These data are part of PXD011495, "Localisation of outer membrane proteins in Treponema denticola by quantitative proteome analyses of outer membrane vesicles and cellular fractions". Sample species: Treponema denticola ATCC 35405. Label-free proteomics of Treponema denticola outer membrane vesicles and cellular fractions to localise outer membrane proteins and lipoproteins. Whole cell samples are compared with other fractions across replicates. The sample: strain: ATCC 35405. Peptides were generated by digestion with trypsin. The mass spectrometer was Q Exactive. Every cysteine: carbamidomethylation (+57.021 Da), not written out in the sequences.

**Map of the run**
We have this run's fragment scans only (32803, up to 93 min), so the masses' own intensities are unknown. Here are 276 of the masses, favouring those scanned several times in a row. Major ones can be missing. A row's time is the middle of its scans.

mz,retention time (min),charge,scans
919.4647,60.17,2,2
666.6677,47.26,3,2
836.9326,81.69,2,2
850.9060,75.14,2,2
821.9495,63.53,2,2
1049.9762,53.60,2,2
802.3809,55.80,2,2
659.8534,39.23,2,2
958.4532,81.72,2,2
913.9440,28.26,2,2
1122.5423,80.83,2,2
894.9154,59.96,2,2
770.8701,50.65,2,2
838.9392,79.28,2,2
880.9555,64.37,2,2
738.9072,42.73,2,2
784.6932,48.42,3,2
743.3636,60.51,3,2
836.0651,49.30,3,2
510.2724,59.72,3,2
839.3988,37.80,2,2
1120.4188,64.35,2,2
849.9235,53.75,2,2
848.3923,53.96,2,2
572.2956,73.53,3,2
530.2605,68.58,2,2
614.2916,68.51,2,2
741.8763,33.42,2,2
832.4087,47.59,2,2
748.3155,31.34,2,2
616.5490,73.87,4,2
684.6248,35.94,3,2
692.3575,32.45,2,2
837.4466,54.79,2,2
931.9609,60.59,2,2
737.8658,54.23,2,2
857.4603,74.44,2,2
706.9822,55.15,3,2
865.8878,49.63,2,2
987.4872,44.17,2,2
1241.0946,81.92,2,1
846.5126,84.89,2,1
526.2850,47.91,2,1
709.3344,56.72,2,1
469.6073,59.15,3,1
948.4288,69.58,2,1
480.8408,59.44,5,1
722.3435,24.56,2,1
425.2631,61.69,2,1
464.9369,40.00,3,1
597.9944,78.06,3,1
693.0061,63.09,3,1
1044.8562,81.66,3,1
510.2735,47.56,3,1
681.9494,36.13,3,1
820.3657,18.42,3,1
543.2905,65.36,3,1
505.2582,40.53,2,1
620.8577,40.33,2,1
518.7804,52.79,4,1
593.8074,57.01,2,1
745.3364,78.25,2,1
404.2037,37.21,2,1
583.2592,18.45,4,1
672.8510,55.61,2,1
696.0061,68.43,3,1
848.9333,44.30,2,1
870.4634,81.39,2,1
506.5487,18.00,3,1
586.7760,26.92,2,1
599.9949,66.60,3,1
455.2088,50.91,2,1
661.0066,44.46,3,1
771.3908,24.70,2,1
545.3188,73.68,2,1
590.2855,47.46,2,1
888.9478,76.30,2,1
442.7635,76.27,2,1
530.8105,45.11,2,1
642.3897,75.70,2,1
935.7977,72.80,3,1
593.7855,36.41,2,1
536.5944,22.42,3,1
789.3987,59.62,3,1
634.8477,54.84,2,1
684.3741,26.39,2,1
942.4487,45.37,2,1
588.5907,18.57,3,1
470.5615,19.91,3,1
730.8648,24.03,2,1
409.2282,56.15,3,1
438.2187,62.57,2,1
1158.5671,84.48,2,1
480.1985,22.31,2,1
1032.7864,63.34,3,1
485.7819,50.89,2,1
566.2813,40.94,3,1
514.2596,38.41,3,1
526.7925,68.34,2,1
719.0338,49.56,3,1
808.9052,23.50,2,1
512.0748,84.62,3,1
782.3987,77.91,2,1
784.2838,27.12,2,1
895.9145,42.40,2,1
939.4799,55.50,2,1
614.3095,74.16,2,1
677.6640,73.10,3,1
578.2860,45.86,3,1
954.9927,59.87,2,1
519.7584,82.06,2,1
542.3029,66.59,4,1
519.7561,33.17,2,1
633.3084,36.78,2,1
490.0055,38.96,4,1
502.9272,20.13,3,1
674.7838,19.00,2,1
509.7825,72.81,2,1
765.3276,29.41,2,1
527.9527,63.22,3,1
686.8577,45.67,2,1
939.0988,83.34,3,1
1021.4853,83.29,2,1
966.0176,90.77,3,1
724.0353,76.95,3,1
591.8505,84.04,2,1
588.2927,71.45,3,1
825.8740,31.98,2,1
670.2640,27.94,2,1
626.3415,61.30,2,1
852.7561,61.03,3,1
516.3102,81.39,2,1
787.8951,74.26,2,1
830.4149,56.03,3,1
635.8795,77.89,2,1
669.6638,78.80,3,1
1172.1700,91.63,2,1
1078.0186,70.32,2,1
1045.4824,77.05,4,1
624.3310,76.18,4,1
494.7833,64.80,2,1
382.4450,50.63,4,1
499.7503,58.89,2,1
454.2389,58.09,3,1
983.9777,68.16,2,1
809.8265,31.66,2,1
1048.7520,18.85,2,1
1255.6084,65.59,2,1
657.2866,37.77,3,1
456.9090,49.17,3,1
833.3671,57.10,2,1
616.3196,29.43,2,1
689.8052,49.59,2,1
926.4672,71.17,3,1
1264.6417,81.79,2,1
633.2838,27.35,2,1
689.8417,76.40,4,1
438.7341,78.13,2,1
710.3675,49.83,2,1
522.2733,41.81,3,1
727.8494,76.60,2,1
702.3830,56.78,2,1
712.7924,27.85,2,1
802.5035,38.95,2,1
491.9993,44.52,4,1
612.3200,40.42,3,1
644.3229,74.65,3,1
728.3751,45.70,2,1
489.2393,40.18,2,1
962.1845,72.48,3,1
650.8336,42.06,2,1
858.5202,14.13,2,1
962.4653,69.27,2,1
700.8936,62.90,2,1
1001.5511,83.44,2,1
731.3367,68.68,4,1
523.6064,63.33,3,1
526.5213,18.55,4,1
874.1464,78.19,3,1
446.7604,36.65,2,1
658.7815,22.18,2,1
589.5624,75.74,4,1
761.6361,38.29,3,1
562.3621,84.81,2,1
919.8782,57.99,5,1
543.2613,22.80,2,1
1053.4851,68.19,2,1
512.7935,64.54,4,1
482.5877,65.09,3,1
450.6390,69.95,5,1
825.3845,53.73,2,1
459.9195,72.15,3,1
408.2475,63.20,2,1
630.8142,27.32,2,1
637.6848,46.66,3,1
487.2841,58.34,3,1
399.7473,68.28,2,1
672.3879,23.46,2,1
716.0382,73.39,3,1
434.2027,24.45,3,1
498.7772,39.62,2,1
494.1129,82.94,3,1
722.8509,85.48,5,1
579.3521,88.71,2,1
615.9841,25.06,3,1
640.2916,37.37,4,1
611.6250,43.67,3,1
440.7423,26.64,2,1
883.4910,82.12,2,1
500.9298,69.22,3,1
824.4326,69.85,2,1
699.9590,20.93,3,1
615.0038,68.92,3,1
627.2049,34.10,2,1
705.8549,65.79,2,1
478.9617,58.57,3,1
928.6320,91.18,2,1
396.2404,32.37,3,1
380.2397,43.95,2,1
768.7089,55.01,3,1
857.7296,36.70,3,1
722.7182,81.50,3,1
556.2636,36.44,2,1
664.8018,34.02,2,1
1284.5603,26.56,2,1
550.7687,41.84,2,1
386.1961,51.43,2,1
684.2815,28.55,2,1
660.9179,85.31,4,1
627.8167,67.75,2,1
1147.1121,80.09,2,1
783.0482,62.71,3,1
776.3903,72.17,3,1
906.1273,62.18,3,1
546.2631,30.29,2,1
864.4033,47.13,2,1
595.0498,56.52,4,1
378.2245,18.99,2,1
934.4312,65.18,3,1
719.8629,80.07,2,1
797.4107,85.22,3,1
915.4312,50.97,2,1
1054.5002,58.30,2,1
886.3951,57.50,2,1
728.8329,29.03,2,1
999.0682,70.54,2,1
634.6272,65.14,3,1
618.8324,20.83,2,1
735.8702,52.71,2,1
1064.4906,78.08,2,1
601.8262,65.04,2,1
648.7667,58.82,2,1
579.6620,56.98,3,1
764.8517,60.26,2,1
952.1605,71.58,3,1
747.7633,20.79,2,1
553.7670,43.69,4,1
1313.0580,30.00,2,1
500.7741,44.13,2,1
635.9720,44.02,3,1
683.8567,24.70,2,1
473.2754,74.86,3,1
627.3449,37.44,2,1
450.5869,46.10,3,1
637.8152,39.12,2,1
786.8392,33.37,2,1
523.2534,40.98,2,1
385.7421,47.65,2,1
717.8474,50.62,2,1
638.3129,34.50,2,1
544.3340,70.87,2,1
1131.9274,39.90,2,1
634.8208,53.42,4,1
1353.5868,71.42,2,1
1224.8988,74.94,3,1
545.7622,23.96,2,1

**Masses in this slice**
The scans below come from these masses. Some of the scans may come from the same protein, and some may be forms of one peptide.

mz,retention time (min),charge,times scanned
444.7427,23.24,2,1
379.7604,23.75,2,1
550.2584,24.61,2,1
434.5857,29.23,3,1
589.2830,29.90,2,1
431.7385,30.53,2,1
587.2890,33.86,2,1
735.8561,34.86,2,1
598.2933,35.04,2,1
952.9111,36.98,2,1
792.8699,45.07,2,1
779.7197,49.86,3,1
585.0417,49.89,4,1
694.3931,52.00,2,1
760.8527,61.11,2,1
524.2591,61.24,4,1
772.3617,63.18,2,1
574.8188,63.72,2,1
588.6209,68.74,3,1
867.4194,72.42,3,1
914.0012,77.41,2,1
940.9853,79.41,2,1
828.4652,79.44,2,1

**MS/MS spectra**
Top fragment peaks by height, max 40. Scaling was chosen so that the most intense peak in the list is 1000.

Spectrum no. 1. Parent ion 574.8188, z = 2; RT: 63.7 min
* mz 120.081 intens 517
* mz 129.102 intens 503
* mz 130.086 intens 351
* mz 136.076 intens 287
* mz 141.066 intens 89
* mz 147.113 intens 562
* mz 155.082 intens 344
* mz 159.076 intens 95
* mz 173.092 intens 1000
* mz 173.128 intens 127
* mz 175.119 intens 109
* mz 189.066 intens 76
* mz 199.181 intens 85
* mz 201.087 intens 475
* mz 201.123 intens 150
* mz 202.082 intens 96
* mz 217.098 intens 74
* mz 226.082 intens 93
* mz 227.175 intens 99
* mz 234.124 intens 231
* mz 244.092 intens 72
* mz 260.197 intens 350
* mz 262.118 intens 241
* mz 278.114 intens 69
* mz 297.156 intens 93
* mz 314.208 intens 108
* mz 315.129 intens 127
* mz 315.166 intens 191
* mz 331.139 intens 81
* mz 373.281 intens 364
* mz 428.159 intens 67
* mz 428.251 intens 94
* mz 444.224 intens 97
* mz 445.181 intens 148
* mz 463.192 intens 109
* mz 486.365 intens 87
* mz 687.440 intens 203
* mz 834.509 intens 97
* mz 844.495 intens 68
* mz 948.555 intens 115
Labelled peaks: y1 (147.113); y2 (260.197); y3 (373.281); y4 (486.365); y6 (687.440); y7 (834.509); y8 (948.555); b2 (201.087); b3 (315.129); y1-H2O (129.102); y1-NH3 (130.086); a2 (173.092); SI-CO internal (173.128); IL-CO internal (199.181); SI internal (201.123); NS internal (202.082); EN-H2O internal (226.082); IL internal (227.175); NF-CO internal (234.124); EN internal (244.092); NF internal (262.118); NSI-H2O internal (297.156); SIL internal (314.208); NSI internal (315.166); NSIL internal (428.251); NFNS internal (463.192); imm. F (120.081)
ID: AENFNSILLK
Conf.: confident
Source protein: ABC transporter, ATP-binding/permease protein (TDE_0691, Q73PV5)

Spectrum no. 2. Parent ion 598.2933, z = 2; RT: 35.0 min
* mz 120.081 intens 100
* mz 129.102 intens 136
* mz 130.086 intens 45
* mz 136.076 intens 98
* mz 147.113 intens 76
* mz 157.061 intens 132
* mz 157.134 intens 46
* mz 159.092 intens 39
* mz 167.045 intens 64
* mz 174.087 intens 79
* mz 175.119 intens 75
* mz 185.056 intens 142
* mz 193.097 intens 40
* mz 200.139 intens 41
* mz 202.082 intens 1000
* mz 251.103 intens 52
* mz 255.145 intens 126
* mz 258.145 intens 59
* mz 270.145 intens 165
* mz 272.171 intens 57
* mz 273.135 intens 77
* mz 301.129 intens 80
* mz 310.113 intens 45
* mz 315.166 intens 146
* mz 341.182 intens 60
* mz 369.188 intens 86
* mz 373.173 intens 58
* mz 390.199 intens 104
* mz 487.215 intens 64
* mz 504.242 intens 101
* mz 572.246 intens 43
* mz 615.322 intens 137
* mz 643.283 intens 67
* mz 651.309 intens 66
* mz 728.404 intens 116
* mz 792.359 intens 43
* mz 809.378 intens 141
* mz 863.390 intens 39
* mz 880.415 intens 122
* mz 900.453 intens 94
Labelled peaks: y1 (147.113); y3 (390.199); y4 (504.242); y5 (651.309); y7 (809.378); y8 (880.415); b2 (202.082); b3 (315.166); y1-H2O (129.102); y1-NH3 (130.086); y2-H2O (258.145); y3-NH3 (373.173); y4-NH3 (487.215); y7-NH3 (792.359); y8-NH3 (863.390); b2-NH3 (185.056); a2 (174.087); imm. F (120.081)
ID: SNLAGTFNNEK picked at isotope +1
Conf.: confident
Source protein: ABC transporter, ATP-binding/permease protein (TDE_0691, Q73PV5)

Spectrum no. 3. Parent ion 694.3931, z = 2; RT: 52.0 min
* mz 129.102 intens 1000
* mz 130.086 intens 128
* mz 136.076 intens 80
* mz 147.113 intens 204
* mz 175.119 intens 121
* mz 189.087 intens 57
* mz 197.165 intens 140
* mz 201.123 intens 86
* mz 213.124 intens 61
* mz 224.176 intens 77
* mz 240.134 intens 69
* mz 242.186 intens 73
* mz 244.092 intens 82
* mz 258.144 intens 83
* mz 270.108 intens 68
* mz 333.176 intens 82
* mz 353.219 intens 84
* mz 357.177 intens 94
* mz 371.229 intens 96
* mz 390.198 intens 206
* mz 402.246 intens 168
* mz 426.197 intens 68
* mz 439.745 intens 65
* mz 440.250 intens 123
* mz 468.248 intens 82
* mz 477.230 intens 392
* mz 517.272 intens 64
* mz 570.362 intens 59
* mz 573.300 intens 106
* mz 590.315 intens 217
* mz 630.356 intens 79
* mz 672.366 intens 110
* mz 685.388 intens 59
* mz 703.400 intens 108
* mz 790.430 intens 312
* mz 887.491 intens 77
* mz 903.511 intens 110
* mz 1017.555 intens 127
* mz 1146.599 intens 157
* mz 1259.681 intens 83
Labelled peaks: y1 (147.113); y3 (333.176); y4 (390.198); y5 (477.230); y6 (590.315); y7 (703.400); y8 (790.430); y9 (903.511); y10 (1017.555); y11 (1146.599); y12 (1259.681); b2 (242.186); b3 (371.229); b6 (685.388); y1-H2O (129.102); y1-NH3 (130.086); y2-H2O (258.144); b2-H2O (224.176); b3-H2O (353.219); b4-NH3 (468.248); IS internal (201.123); EN internal (244.092); LEN internal (357.177)
ID: KLENISLLSGGEK
Conf.: confident
Source protein: Chromosome partition protein Smc (smc, Q73ML2)
Further peaks fit a co-eluting peptide: DTSLRVPHGTEGTVIDVQR [z=3] - y1 (175.119); y3 (402.246); y4 (517.272); b5 (573.300); y5 (630.356); b6 (672.366); y8 (887.491)

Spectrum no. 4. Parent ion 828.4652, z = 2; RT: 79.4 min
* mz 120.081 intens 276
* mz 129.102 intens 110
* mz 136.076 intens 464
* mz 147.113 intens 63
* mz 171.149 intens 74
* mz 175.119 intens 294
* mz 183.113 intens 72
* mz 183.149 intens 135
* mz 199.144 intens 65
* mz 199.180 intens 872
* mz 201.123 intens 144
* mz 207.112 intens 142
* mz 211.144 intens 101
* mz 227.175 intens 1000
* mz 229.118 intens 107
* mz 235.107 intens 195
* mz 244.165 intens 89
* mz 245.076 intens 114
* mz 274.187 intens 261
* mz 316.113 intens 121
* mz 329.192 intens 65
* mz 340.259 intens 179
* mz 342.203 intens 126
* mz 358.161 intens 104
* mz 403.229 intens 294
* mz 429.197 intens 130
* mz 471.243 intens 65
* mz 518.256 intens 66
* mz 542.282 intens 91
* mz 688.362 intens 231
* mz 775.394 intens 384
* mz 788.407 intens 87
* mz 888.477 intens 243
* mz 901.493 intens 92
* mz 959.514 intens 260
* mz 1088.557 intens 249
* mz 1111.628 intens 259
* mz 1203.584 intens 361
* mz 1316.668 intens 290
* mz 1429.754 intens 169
Labelled peaks: y1 (175.119); y2 (274.187); y3 (403.229); y4 (518.256); y6 (688.362); y7 (775.394); y8 (888.477); y9 (959.514); y10 (1088.557); y11 (1203.584); y12 (1316.668); y13 (1429.754); b2 (227.175); b3 (340.259); a2 (199.180); LS-H2O internal (183.113); LS internal (201.123); LD internal (229.118); DE internal (245.076); DEA internal (316.113); ILD internal (342.203); LDE internal (358.161); LDEA internal (429.197); ILDE internal (471.243)
ID: IIILDEALSGLDEVR
Conf.: confident
Source protein: ABC transporter, ATP-binding/permease protein (TDE_0691, Q73PV5)
Further peaks fit a co-eluting peptide: AYYFPIIMTLNPGR [z=2] - b2 (235.107); y3 (329.192); y7 (788.407); y8 (901.493); y10 (1111.628)

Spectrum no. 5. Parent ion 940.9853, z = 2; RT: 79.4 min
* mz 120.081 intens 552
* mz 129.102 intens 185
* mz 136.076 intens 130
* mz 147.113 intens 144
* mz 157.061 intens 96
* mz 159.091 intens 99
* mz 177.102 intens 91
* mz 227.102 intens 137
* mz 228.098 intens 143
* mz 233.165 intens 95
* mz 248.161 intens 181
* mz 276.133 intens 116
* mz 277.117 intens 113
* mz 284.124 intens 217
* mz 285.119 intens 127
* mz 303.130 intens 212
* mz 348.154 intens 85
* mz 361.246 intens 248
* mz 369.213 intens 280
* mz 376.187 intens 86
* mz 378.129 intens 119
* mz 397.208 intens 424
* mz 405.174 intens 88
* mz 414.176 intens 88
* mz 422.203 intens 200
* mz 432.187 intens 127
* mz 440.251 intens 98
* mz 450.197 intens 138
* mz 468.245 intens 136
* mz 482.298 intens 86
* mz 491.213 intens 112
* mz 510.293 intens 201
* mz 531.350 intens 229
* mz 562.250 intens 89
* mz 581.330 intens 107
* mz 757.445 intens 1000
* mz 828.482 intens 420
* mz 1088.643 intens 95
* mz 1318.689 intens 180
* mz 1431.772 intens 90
Labelled peaks: y1 (147.113); y2 (248.161); y3 (361.246); y5 (531.350); y7 (757.445); y8 (828.482); y10 (1088.643); y12 (1318.689); y13 (1431.772); b4 (303.130); b5 (450.197); y1-H2O (129.102); b2-H2O (157.061); b3-H2O (228.098); b4-H2O (285.119); b5-H2O (432.187); a5 (422.203); PE internal (227.102); AGF internal (276.133); PEG internal (284.124); FID internal (376.187); DDF internal (378.129); PEGI internal (397.208); FIDD internal (491.213); PEGII internal (510.293); imm. F (120.081)
ID: SSAGFIDDFLAPEGIITK
Conf.: confident
Source protein: Chromosome partition protein Smc (smc, Q73ML2)

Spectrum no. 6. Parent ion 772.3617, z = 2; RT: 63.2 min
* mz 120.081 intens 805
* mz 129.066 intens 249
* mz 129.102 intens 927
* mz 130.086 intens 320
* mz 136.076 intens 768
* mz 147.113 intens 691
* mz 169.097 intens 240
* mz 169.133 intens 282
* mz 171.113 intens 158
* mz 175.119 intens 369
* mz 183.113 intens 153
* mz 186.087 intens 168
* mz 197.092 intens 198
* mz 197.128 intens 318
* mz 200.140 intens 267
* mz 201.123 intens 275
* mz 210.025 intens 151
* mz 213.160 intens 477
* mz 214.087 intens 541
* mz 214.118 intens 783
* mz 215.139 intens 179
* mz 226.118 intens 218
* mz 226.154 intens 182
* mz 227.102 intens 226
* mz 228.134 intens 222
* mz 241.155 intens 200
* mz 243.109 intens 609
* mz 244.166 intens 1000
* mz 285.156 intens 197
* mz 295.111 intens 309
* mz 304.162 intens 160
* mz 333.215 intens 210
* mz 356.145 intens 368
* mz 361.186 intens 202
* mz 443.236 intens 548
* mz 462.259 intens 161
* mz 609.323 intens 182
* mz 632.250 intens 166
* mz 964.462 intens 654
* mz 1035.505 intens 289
Labelled peaks: y1 (147.113); y3 (333.215); y4 (462.259); y5 (609.323); y8 (964.462); y9 (1035.505); b2 (214.118); b3 (361.186); y1-H2O (129.102); y1-NH3 (130.086); b2-NH3 (197.092); PEE internal (356.145); imm. F (120.081)
ID: VNFM[+15.9949]APEEFESVK picked at isotope +1
Conf.: confident
Source protein: Chromosome partition protein Smc (smc, Q73ML2)

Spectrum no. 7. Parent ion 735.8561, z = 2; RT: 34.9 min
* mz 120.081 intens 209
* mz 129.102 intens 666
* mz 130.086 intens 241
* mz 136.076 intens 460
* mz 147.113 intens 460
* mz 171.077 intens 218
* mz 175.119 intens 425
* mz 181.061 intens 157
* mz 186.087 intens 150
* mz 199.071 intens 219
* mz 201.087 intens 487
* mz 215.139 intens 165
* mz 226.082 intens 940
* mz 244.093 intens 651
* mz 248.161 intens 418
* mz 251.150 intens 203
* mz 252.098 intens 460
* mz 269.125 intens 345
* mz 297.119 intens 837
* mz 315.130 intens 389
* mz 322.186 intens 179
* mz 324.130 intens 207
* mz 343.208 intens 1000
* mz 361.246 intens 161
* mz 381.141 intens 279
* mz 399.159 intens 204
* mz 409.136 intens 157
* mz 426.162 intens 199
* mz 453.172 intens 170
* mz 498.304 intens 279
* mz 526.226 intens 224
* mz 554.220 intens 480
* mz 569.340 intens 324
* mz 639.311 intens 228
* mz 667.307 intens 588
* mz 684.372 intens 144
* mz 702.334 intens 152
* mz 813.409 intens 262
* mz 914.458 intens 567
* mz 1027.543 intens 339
Labelled peaks: y1 (147.113); y2 (248.161); y3 (361.246); y4 (498.304); y5 (569.340); y6 (684.372); y7 (813.409); y8 (914.458); y9 (1027.543); b2 (244.093); b3 (315.130); y1-H2O (129.102); y1-NH3 (130.086); b2-H2O (226.082); b3-H2O (297.119); b4-H2O (426.162); NA internal (186.087); AE internal (201.087); LT internal (215.139); HI internal (251.150); AHI internal (322.186); DAH internal (324.130); EDAH internal (453.172)
ID: ENAELTEDAHITK
Conf.: confident
Source protein: ABC transporter, ATP-binding/permease protein (TDE_0691, Q73PV5)

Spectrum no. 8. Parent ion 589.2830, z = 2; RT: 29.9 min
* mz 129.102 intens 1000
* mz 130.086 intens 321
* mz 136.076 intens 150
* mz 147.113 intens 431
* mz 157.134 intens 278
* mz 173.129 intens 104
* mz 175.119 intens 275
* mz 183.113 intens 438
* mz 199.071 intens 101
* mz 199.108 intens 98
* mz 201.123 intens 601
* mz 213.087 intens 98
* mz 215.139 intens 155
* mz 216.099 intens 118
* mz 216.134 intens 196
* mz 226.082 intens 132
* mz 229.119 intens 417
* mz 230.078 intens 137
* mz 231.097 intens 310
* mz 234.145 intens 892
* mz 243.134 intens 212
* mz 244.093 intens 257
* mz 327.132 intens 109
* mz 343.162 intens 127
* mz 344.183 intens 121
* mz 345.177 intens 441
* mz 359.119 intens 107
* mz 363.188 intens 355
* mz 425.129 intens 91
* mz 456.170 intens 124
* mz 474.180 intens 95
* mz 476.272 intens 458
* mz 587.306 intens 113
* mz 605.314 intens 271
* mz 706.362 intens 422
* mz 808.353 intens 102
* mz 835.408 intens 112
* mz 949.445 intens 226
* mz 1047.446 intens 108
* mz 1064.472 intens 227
Labelled peaks: y1 (147.113); y2 (234.145); y3 (363.188); y4 (476.272); y5 (605.314); y6 (706.362); y7 (835.408); y8 (949.445); y9 (1064.472); b2 (229.119); b3 (343.162); y1-H2O (129.102); y1-NH3 (130.086); y2-H2O (216.134); y3-H2O (345.177); y5-H2O (587.306); y9-NH3 (1047.446); a2 (201.123); ET-H2O internal (213.087); EL-CO internal (215.139); NE-CO internal (216.099); NE-H2O internal (226.082); DN internal (230.078); ET internal (231.097); EL internal (243.134); NE internal (244.093); TEL internal (344.183); DNE internal (359.119); NETE internal (474.180)
ID: LDNETELESK
Conf.: confident
Source protein: Chromosome partition protein Smc (smc, Q73ML2)

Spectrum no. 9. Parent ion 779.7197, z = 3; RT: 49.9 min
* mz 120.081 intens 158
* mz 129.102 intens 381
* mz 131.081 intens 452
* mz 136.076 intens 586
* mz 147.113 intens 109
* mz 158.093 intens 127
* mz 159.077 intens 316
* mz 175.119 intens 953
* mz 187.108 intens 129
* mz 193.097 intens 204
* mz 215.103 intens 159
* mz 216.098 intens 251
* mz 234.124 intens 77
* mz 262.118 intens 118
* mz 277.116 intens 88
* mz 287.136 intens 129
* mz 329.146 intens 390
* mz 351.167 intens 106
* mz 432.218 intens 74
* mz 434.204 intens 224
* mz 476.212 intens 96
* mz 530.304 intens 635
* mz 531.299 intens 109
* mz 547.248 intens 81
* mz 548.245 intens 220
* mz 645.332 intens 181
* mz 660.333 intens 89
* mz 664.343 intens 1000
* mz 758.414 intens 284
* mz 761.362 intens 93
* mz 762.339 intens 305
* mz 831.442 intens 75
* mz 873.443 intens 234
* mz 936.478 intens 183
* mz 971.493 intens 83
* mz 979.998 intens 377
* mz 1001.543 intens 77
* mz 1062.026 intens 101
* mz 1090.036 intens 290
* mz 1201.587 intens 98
Labelled peaks: y1 (175.119); y5 (530.304); y6 (645.332); y7 (758.414); y8 (873.443); y9 (1001.543); y17^2+ (936.478); y18^2+ (979.998); y20^2+ (1090.036); b2 (159.077); b3 (216.098); y1-NH3 (158.093); y18-NH3^2+ (971.493); a2 (131.081); imm. Y (136.076)
ID: SAGYSSANRLEAEKDLDGALNR
Conf.: probable
Source protein: Chromosome partition protein Smc (smc, Q73ML2)

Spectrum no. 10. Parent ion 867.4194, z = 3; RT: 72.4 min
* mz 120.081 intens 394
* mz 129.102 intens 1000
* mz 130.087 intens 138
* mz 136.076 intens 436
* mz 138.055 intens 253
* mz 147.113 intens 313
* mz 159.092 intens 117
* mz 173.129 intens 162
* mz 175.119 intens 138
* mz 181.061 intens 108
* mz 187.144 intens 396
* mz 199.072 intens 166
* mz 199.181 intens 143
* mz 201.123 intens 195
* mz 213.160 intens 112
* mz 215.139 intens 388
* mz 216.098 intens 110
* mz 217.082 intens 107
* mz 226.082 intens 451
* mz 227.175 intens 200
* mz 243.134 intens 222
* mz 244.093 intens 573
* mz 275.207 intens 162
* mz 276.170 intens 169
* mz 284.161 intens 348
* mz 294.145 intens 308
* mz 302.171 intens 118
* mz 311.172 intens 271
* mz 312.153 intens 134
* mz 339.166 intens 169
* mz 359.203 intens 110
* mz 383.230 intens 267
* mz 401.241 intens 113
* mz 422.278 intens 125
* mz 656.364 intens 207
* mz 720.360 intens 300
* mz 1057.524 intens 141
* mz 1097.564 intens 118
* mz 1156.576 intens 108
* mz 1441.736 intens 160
Labelled peaks: y1 (147.113); y2 (275.207); y3 (422.278); y9 (1097.564); y12 (1441.736); y18^2+ (1057.524); b2 (244.093); y1-H2O (129.102); y1-NH3 (130.087); b2-H2O (226.082); b3-H2O (339.166); a2 (216.098); imm. F (120.081)
ID: ENIESLEDDISEKNADVFEFKK picked at isotope +1
Conf.: probable
Source protein: Chromosome partition protein Smc (smc, Q73ML2)

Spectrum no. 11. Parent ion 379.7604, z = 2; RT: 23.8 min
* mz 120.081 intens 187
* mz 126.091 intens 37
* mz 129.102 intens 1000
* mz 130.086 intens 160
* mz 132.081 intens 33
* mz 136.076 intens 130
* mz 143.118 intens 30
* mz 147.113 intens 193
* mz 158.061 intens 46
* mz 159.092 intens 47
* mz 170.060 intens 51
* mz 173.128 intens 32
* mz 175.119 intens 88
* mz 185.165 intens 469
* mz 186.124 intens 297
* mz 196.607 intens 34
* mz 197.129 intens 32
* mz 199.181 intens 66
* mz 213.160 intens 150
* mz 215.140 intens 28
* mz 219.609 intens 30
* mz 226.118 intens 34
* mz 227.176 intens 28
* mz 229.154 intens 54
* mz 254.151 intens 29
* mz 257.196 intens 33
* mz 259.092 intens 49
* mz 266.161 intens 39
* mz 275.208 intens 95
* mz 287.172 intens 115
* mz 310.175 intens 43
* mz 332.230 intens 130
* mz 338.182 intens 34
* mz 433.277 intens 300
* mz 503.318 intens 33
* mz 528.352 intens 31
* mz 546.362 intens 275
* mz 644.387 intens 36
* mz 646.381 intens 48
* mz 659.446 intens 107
Labelled peaks: y1 (147.113); y2 (275.208); y3 (332.230); y4 (433.277); y5 (546.362); y6 (659.446); b2 (213.160); y1-H2O (129.102); y1-NH3 (130.086); y2-H2O (257.196); y5-H2O (528.352); a2 (185.165); GK internal (186.124); IT-H2O internal (197.129); LI-CO internal (199.181); IT internal (215.140); LI internal (227.176); TGK internal (287.172)
ID: VLITGKK
Conf.: confident
Source protein: Chromosome partition protein Smc (smc, Q73ML2)

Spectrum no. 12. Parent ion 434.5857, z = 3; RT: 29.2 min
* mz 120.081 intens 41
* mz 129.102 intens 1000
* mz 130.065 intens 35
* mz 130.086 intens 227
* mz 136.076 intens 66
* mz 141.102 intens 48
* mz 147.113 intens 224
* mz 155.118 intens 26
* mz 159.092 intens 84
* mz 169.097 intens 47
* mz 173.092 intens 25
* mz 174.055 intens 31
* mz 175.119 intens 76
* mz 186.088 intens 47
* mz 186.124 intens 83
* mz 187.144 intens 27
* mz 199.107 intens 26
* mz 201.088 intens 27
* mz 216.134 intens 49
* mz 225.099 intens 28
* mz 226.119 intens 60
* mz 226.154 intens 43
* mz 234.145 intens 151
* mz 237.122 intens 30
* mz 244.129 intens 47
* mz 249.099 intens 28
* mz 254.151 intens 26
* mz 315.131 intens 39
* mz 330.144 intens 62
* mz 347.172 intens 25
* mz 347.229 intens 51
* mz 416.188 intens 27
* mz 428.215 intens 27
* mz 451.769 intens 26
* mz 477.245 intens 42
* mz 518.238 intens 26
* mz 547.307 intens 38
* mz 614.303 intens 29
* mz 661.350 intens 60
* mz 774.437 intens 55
Labelled peaks: y1 (147.113); y2 (234.145); y3 (347.229); y5 (547.307); y6 (661.350); y7 (774.437); y8^2+ (451.769); b2 (186.124); y1-H2O (129.102); y1-NH3 (130.086); y2-H2O (216.134); b2-NH3 (169.097); NAE internal (315.131); LNAE internal (428.215)
ID: GKVDKLNAELSK
Conf.: confident
Source protein: Chromosome partition protein Smc (smc, Q73ML2)

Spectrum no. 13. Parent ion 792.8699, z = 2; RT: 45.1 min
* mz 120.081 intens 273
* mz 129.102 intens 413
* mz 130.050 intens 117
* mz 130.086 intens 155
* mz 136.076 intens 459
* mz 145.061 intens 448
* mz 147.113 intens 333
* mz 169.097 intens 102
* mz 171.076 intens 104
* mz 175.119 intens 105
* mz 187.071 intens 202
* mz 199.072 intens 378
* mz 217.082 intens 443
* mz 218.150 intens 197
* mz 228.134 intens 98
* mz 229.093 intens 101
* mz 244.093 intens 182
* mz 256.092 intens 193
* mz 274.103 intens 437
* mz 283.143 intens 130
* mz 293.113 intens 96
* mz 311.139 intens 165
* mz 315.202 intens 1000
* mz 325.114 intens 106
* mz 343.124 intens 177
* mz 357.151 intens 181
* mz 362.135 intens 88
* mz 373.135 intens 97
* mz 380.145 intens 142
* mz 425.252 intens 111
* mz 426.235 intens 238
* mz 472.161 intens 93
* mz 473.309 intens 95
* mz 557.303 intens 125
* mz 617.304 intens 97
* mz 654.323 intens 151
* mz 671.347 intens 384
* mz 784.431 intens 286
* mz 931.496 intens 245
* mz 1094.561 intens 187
Labelled peaks: y1 (147.113); y2 (218.150); y3 (315.202); y5 (557.303); y6 (671.347); y7 (784.431); y8 (931.496); y9 (1094.561); b2 (145.061); b3 (274.103); y1-H2O (129.102); y1-NH3 (130.086); y4-H2O (425.252); y4-NH3 (426.235); y6-NH3 (654.323); b3-H2O (256.092); b4-H2O (343.124); PA internal (169.097); GE internal (187.071); ES-H2O internal (199.072); ES internal (217.082); IN internal (228.134); NN internal (229.093); YF-CO internal (283.143); EY internal (293.113); YF internal (311.139); NNQ internal (357.151); SEY-H2O internal (362.135); SEY internal (380.145); imm. F (120.081); imm. Y (136.076)
ID: SGESEYFINNQPAK picked at isotope +1
Conf.: confident
Source protein: Chromosome partition protein Smc (smc, Q73ML2)

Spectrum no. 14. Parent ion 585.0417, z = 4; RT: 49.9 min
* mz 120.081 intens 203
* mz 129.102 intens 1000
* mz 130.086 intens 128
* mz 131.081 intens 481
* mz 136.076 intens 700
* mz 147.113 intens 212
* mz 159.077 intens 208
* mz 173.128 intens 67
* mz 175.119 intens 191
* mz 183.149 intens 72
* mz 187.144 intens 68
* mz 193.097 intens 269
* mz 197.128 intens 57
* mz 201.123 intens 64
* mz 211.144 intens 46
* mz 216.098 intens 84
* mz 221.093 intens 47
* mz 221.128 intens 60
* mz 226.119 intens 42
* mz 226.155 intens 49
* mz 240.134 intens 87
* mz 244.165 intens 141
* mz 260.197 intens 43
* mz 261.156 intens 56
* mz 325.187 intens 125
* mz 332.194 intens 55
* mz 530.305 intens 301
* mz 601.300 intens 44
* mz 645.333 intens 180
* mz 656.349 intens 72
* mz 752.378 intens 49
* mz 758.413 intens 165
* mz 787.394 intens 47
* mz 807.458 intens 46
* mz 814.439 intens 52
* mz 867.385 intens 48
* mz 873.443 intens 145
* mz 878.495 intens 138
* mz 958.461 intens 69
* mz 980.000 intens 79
The same neutral mass as scan 9, in a different charge state and at about the same time. Shared peaks include scan 9's b2, b3, y1, y5, y6, y7, y8 and y18^2+.
Labelled peaks: y1 (175.119); y5 (530.305); y6 (645.333); y7 (758.413); y8 (873.443); y18^2+ (980.000); b2 (159.077); b3 (216.098); a2 (131.081); GY-CO internal (193.097); GY internal (221.093); imm. Y (136.076)
ID: SAGYSSANRLEAEKDLDGALNR
Conf.: probable
Source protein: Chromosome partition protein Smc (smc, Q73ML2)

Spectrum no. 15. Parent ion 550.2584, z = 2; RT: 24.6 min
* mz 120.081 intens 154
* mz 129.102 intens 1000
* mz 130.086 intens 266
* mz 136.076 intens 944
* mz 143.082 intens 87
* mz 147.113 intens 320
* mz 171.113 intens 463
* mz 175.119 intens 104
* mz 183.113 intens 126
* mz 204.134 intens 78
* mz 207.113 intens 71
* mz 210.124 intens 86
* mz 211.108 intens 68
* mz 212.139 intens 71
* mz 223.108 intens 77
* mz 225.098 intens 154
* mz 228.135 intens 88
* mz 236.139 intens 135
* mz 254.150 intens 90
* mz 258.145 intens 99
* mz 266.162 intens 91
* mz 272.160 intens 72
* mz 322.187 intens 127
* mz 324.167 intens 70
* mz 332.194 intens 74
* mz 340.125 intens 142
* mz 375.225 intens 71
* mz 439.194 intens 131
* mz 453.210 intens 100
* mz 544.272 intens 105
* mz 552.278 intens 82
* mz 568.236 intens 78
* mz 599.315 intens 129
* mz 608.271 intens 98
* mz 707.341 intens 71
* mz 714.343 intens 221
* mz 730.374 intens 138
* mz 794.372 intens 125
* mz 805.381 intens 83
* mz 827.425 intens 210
Labelled peaks: y1 (147.113); y2 (204.134); y3 (332.194); y5 (608.271); y6 (707.341); y7 (794.372); b2 (143.082); y1-H2O (129.102); y1-NH3 (130.086); y5-CH4SO (544.272); y7-CH4SO (730.374); imm. Y (136.076)
ID: AAYSVM[+15.9949]EQGK
Conf.: confident
Source protein: Chromosome partition protein Smc (smc, Q73ML2)

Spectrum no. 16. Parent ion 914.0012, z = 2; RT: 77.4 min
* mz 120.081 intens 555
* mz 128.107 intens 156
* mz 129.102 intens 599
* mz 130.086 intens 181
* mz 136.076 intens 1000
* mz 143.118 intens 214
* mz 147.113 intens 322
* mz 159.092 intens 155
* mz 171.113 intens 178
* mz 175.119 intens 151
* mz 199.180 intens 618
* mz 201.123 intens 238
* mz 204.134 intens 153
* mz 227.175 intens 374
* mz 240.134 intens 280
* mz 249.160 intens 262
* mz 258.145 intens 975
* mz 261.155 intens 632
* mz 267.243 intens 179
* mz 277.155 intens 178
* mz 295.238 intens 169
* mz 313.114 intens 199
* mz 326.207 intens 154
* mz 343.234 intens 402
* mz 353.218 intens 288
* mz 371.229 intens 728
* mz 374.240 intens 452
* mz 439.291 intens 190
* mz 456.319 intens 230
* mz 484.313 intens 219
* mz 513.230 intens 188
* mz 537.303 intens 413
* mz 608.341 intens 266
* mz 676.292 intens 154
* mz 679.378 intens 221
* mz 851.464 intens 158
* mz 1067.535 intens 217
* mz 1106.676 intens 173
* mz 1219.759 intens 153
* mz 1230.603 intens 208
Labelled peaks: y1 (147.113); y2 (204.134); y3 (261.155); y4 (374.240); y5 (537.303); y6 (608.341); y7 (679.378); y9 (851.464); y11 (1067.535); y12 (1230.603); b2 (227.175); b4 (371.229); b5 (484.313); y1-H2O (129.102); y1-NH3 (130.086); b4-H2O (353.218); a2 (199.180); a4 (343.234); a5 (456.319); GL-CO internal (143.118); GL internal (171.113); LS internal (201.123); LSG-H2O internal (240.134); LY-CO internal (249.160); LSG internal (258.145); LY internal (277.155); imm. Y (136.076)
ID: ILSGLLYSETAAAYIGGK
Conf.: confident
Source protein: ABC transporter, ATP-binding/permease protein (TDE_0691, Q73PV5)

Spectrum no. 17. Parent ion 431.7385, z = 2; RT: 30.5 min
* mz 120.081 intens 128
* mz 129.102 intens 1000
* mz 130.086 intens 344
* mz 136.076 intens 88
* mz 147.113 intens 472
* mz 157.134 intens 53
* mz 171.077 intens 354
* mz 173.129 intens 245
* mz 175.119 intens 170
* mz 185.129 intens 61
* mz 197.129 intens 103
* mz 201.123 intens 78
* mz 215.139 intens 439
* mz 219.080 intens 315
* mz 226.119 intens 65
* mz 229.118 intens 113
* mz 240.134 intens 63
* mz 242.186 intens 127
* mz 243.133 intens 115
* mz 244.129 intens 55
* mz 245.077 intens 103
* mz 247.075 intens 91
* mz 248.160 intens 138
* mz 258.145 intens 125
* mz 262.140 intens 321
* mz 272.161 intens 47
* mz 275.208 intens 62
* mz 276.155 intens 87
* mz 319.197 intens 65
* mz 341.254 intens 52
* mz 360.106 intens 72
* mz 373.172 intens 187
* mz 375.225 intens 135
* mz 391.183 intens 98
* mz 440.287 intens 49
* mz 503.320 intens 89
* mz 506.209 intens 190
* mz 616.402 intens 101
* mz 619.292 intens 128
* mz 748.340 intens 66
Labelled peaks: y1 (147.113); y2 (276.155); y3 (375.225); y4 (503.320); y5 (616.402); b2 (247.075); y1-H2O (129.102); y1-NH3 (130.086); y2-H2O (258.145); a2 (219.080); LKV internal (341.254)
ID: DMLKVEK
Conf.: probable
Source protein: ABC transporter, ATP-binding/permease protein (TDE_0691, Q73PV5)

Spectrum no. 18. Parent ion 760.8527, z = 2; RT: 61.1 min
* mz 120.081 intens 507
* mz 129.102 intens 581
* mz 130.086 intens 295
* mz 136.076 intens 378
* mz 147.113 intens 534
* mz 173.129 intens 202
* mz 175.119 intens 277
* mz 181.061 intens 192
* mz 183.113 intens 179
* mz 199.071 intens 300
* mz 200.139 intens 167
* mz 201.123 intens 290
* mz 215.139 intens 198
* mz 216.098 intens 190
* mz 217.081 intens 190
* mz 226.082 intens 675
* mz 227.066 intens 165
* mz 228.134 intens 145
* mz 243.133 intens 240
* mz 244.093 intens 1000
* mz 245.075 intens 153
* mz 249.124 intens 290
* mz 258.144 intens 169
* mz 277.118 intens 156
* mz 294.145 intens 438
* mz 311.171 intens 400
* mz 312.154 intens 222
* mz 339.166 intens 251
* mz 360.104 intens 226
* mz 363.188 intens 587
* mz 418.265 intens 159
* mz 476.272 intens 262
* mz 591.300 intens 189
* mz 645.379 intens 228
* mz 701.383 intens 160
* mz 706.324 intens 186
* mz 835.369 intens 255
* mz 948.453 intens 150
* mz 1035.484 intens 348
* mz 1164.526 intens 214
Labelled peaks: y1 (147.113); y3 (363.188); y4 (476.272); y5 (591.300); y6 (706.324); y7 (835.369); y8 (948.453); y9 (1035.484); y10 (1164.526); b2 (244.093); y1-H2O (129.102); y1-NH3 (130.086); y2-H2O (258.144); b2-H2O (226.082); b2-NH3 (227.066); b3-H2O (339.166); a2 (216.098); SL-CO internal (173.129); SL-H2O internal (183.113); ES-H2O internal (199.071); NI-CO internal (200.139); SL internal (201.123); IE-CO internal (215.139); ES internal (217.081); NI internal (228.134); IE internal (243.133); ED internal (245.075); EDD internal (360.104)
ID: ENIESLEDDISEK
Conf.: confident
Source protein: Chromosome partition protein Smc (smc, Q73ML2)

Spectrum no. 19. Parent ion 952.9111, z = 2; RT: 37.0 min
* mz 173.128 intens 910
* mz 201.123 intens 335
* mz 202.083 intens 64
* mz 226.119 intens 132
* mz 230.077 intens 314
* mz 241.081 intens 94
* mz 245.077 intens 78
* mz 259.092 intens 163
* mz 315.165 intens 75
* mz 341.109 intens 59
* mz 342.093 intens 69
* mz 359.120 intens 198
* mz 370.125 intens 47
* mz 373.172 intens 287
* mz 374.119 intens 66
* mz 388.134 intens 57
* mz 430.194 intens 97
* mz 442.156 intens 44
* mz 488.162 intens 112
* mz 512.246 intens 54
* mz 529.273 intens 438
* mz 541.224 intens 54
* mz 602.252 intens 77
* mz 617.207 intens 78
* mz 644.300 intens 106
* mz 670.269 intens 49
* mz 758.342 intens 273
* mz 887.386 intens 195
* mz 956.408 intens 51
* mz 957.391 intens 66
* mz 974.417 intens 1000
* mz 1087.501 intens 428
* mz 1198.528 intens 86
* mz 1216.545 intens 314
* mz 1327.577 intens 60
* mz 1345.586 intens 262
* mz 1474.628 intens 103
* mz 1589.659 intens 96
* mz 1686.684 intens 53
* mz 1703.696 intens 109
Labelled peaks: y3 (373.172); y4 (529.273); y5 (644.300); y6 (758.342); y7 (887.386); y8 (974.417); y9 (1087.501); y10 (1216.545); y11 (1345.586); y12 (1474.628); y13 (1589.659); y14 (1703.696); b2 (201.123); b3 (315.165); b4 (430.194); y2-NH3 (259.092); y4-NH3 (512.246); y8-H2O (956.408); y8-NH3 (957.391); y10-H2O (1198.528); y11-H2O (1327.577); y14-NH3 (1686.684); b5-H2O (541.224); b6-H2O (670.269); a2 (173.128); ND-CO internal (202.083); PQ internal (226.119); ND internal (230.077); DE internal (245.077); NDE-H2O internal (341.109); NDE internal (359.120); EEE-H2O internal (370.125); DEE internal (374.119); EEE internal (388.134); NDEE internal (488.162)
ID: TVNDEEEISENDRPQE picked at isotope +1
Conf.: confident
Source protein: Chromosome partition protein Smc (smc, Q73ML2)

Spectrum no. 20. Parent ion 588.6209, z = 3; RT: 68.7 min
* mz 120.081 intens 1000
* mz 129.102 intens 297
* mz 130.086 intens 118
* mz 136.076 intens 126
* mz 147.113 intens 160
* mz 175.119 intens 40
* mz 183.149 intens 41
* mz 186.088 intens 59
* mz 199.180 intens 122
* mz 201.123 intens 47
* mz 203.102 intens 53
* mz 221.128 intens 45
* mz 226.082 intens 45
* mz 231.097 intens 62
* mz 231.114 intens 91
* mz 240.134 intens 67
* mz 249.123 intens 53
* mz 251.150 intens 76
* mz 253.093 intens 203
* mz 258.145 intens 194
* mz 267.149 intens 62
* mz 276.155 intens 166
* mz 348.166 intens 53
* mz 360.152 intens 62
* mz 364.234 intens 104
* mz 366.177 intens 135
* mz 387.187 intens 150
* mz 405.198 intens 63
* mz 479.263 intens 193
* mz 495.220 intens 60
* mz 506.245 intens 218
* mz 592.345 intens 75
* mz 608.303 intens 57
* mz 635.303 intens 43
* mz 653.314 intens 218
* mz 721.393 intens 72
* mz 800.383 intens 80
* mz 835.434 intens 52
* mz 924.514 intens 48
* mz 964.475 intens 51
Labelled peaks: y1 (147.113); y2 (276.155); y3 (405.198); y3^2+ (203.102); y4 (506.245); y5 (653.314); y6 (800.383); b3 (364.234); b4 (479.263); b4^2+ (240.134); b5 (592.345); b6 (721.393); b7 (835.434); b8 (964.475); y1-H2O (129.102); y1-NH3 (130.086); y2-H2O (258.145); y3-H2O (387.187); y5-H2O (635.303); a2 (199.180); FT-CO internal (221.128); TE internal (231.097); FT-H2O internal (231.114); FT internal (249.123); LH internal (251.150); HD internal (253.093); LHD internal (366.177); HDLE internal (495.220); imm. F (120.081)
ID: ILHDLENEFFTEEK
Conf.: confident
Source protein: Chromosome partition protein Smc (smc, Q73ML2)

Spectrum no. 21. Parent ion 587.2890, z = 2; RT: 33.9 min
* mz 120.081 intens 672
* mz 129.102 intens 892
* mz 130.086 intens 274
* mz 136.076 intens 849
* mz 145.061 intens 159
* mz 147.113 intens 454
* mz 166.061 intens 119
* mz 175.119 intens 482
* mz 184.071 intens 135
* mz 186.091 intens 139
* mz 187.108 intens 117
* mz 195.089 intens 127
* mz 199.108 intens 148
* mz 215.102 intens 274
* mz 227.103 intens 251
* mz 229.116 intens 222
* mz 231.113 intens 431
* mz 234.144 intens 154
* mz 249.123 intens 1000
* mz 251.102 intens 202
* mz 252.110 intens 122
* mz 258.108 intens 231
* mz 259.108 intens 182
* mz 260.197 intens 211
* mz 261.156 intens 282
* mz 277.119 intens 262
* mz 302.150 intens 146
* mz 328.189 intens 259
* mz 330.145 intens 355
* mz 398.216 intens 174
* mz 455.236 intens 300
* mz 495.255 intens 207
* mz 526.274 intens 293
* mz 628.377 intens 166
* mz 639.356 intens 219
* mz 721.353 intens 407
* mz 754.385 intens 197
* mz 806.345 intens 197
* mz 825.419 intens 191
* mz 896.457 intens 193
Labelled peaks: y1 (147.113); y2 (261.156); y3 (398.216); y4 (455.236); y5 (526.274); y6 (639.356); y7 (754.385); y8 (825.419); y9 (896.457); b2 (277.119); y1-H2O (129.102); y1-NH3 (130.086); b2-H2O (259.108); b3-H2O (330.145); a2 (249.123); GH internal (195.089); HN internal (252.110); AAD internal (258.108); imm. F (120.081)
ID: EFAADLAGHNK picked at isotope +1
Conf.: confident
Source protein: ABC transporter, ATP-binding/permease protein (TDE_0691, Q73PV5)

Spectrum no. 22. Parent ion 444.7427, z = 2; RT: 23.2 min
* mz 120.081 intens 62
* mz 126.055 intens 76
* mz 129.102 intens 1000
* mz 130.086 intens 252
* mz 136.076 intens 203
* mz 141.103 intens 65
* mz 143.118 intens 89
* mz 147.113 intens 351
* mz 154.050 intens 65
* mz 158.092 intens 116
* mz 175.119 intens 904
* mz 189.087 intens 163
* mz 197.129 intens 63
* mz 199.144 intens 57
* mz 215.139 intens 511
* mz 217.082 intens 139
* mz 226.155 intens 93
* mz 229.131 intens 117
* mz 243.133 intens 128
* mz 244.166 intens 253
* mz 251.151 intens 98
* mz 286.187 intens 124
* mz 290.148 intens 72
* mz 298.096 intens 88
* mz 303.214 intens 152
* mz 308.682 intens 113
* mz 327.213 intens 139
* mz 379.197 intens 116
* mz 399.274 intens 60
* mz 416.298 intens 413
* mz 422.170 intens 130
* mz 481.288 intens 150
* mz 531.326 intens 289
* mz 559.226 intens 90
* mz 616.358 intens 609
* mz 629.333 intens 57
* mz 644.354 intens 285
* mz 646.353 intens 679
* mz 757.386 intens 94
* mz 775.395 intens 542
Labelled peaks: y1 (175.119); y2 (303.214); y3 (416.298); y4 (531.326); y5 (646.353); y6 (775.395); b2 (243.133); y1-NH3 (158.092); y2-NH3 (286.187); y3-NH3 (399.274); y6-H2O (757.386); y6-H2O^2+ (379.197); a2 (215.139)
ID: LEDDIKR
Conf.: confident
Source protein: Chromosome partition protein Smc (smc, Q73ML2)

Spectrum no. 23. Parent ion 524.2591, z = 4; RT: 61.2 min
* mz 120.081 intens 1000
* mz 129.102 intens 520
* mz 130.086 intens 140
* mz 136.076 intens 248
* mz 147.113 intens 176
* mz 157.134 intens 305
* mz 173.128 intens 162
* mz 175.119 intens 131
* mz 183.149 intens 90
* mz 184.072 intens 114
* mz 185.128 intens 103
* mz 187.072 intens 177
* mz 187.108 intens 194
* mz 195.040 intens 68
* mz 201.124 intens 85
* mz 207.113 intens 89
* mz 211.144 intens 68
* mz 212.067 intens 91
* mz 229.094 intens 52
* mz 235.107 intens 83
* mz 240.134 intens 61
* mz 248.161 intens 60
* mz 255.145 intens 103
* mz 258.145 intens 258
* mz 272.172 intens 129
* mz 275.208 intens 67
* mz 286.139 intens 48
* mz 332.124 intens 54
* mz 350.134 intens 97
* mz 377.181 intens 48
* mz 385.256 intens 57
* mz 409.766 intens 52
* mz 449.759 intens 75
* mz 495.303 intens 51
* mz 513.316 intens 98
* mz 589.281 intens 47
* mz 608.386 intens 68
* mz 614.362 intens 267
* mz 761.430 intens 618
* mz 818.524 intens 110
Labelled peaks: y1 (147.113); y2 (275.208); b2 (185.128); y1-H2O (129.102); y1-NH3 (130.086); a2 (157.134); FSD-H2O internal (332.124); FSD internal (350.134); imm. F (120.081)
ID: AIFSDFASIENHSADDVKK
Conf.: possible
Source protein: Chromosome partition protein Smc (smc, Q73ML2), if the peptide is right

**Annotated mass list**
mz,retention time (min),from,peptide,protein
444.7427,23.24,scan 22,LEDDIKR,smc
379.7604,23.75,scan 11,VLITGKK,smc
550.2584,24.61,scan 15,AAYSVM[+15.9949]EQGK,smc
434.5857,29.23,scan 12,GKVDKLNAELSK,smc
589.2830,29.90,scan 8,LDNETELESK,smc
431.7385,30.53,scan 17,DMLKVEK,"ABC transporter, ATP-binding/permease protein (Q73PV5)"
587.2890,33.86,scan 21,EFAADLAGHNK picked at isotope +1,"ABC transporter, ATP-binding/permease protein (Q73PV5)"
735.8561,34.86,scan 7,ENAELTEDAHITK,"ABC transporter, ATP-binding/permease protein (Q73PV5)"
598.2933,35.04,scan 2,SNLAGTFNNEK picked at isotope +1,"ABC transporter, ATP-binding/permease protein (Q73PV5)"
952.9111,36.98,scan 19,TVNDEEEISENDRPQE picked at isotope +1,smc
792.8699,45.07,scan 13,SGESEYFINNQPAK picked at isotope +1,smc
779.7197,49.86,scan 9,SAGYSSANRLEAEKDLDGALNR,smc
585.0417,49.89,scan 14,SAGYSSANRLEAEKDLDGALNR,smc
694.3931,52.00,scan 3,KLENISLLSGGEK,smc
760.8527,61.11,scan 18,ENIESLEDDISEK,smc
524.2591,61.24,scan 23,AIFSDFASIENHSADDVKK (uncertain),"smc, if the peptide is right"
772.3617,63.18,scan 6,VNFM[+15.9949]APEEFESVK picked at isotope +1,smc
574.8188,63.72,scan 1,AENFNSILLK,"ABC transporter, ATP-binding/permease protein (Q73PV5)"
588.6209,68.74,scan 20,ILHDLENEFFTEEK,smc
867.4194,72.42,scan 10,ENIESLEDDISEKNADVFEFKK picked at isotope +1,smc
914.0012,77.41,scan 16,ILSGLLYSETAAAYIGGK,"ABC transporter, ATP-binding/permease protein (Q73PV5)"
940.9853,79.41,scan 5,SSAGFIDDFLAPEGIITK,smc
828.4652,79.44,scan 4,IIILDEALSGLDEVR,"ABC transporter, ATP-binding/permease protein (Q73PV5)"

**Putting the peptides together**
- Scans 1, 2, 4, 7, 16, 17 and 21: 7 peptides of ABC transporter, ATP-binding/permease protein (TDE_0691, Q73PV5). These scans cover residues 96-106, 219-225, 307-327, 368-385, 415-427 and 475-489 of its 528 residues.
- Scans 3, 5, 6, 8, 9, 10, 11, 12, 13, 14, 15, 18, 19, 20 and 22: 14 peptides of Chromosome partition protein Smc (smc, Q73ML2). These scans cover residues 107-120, 136-145, 330-351, 384-390, 419-440, 443-449, 497-514, 591-604, 653-664, 732-744, 828-840, 924-933 and 965-980 of its 980 residues. Scan 23 may belong here too.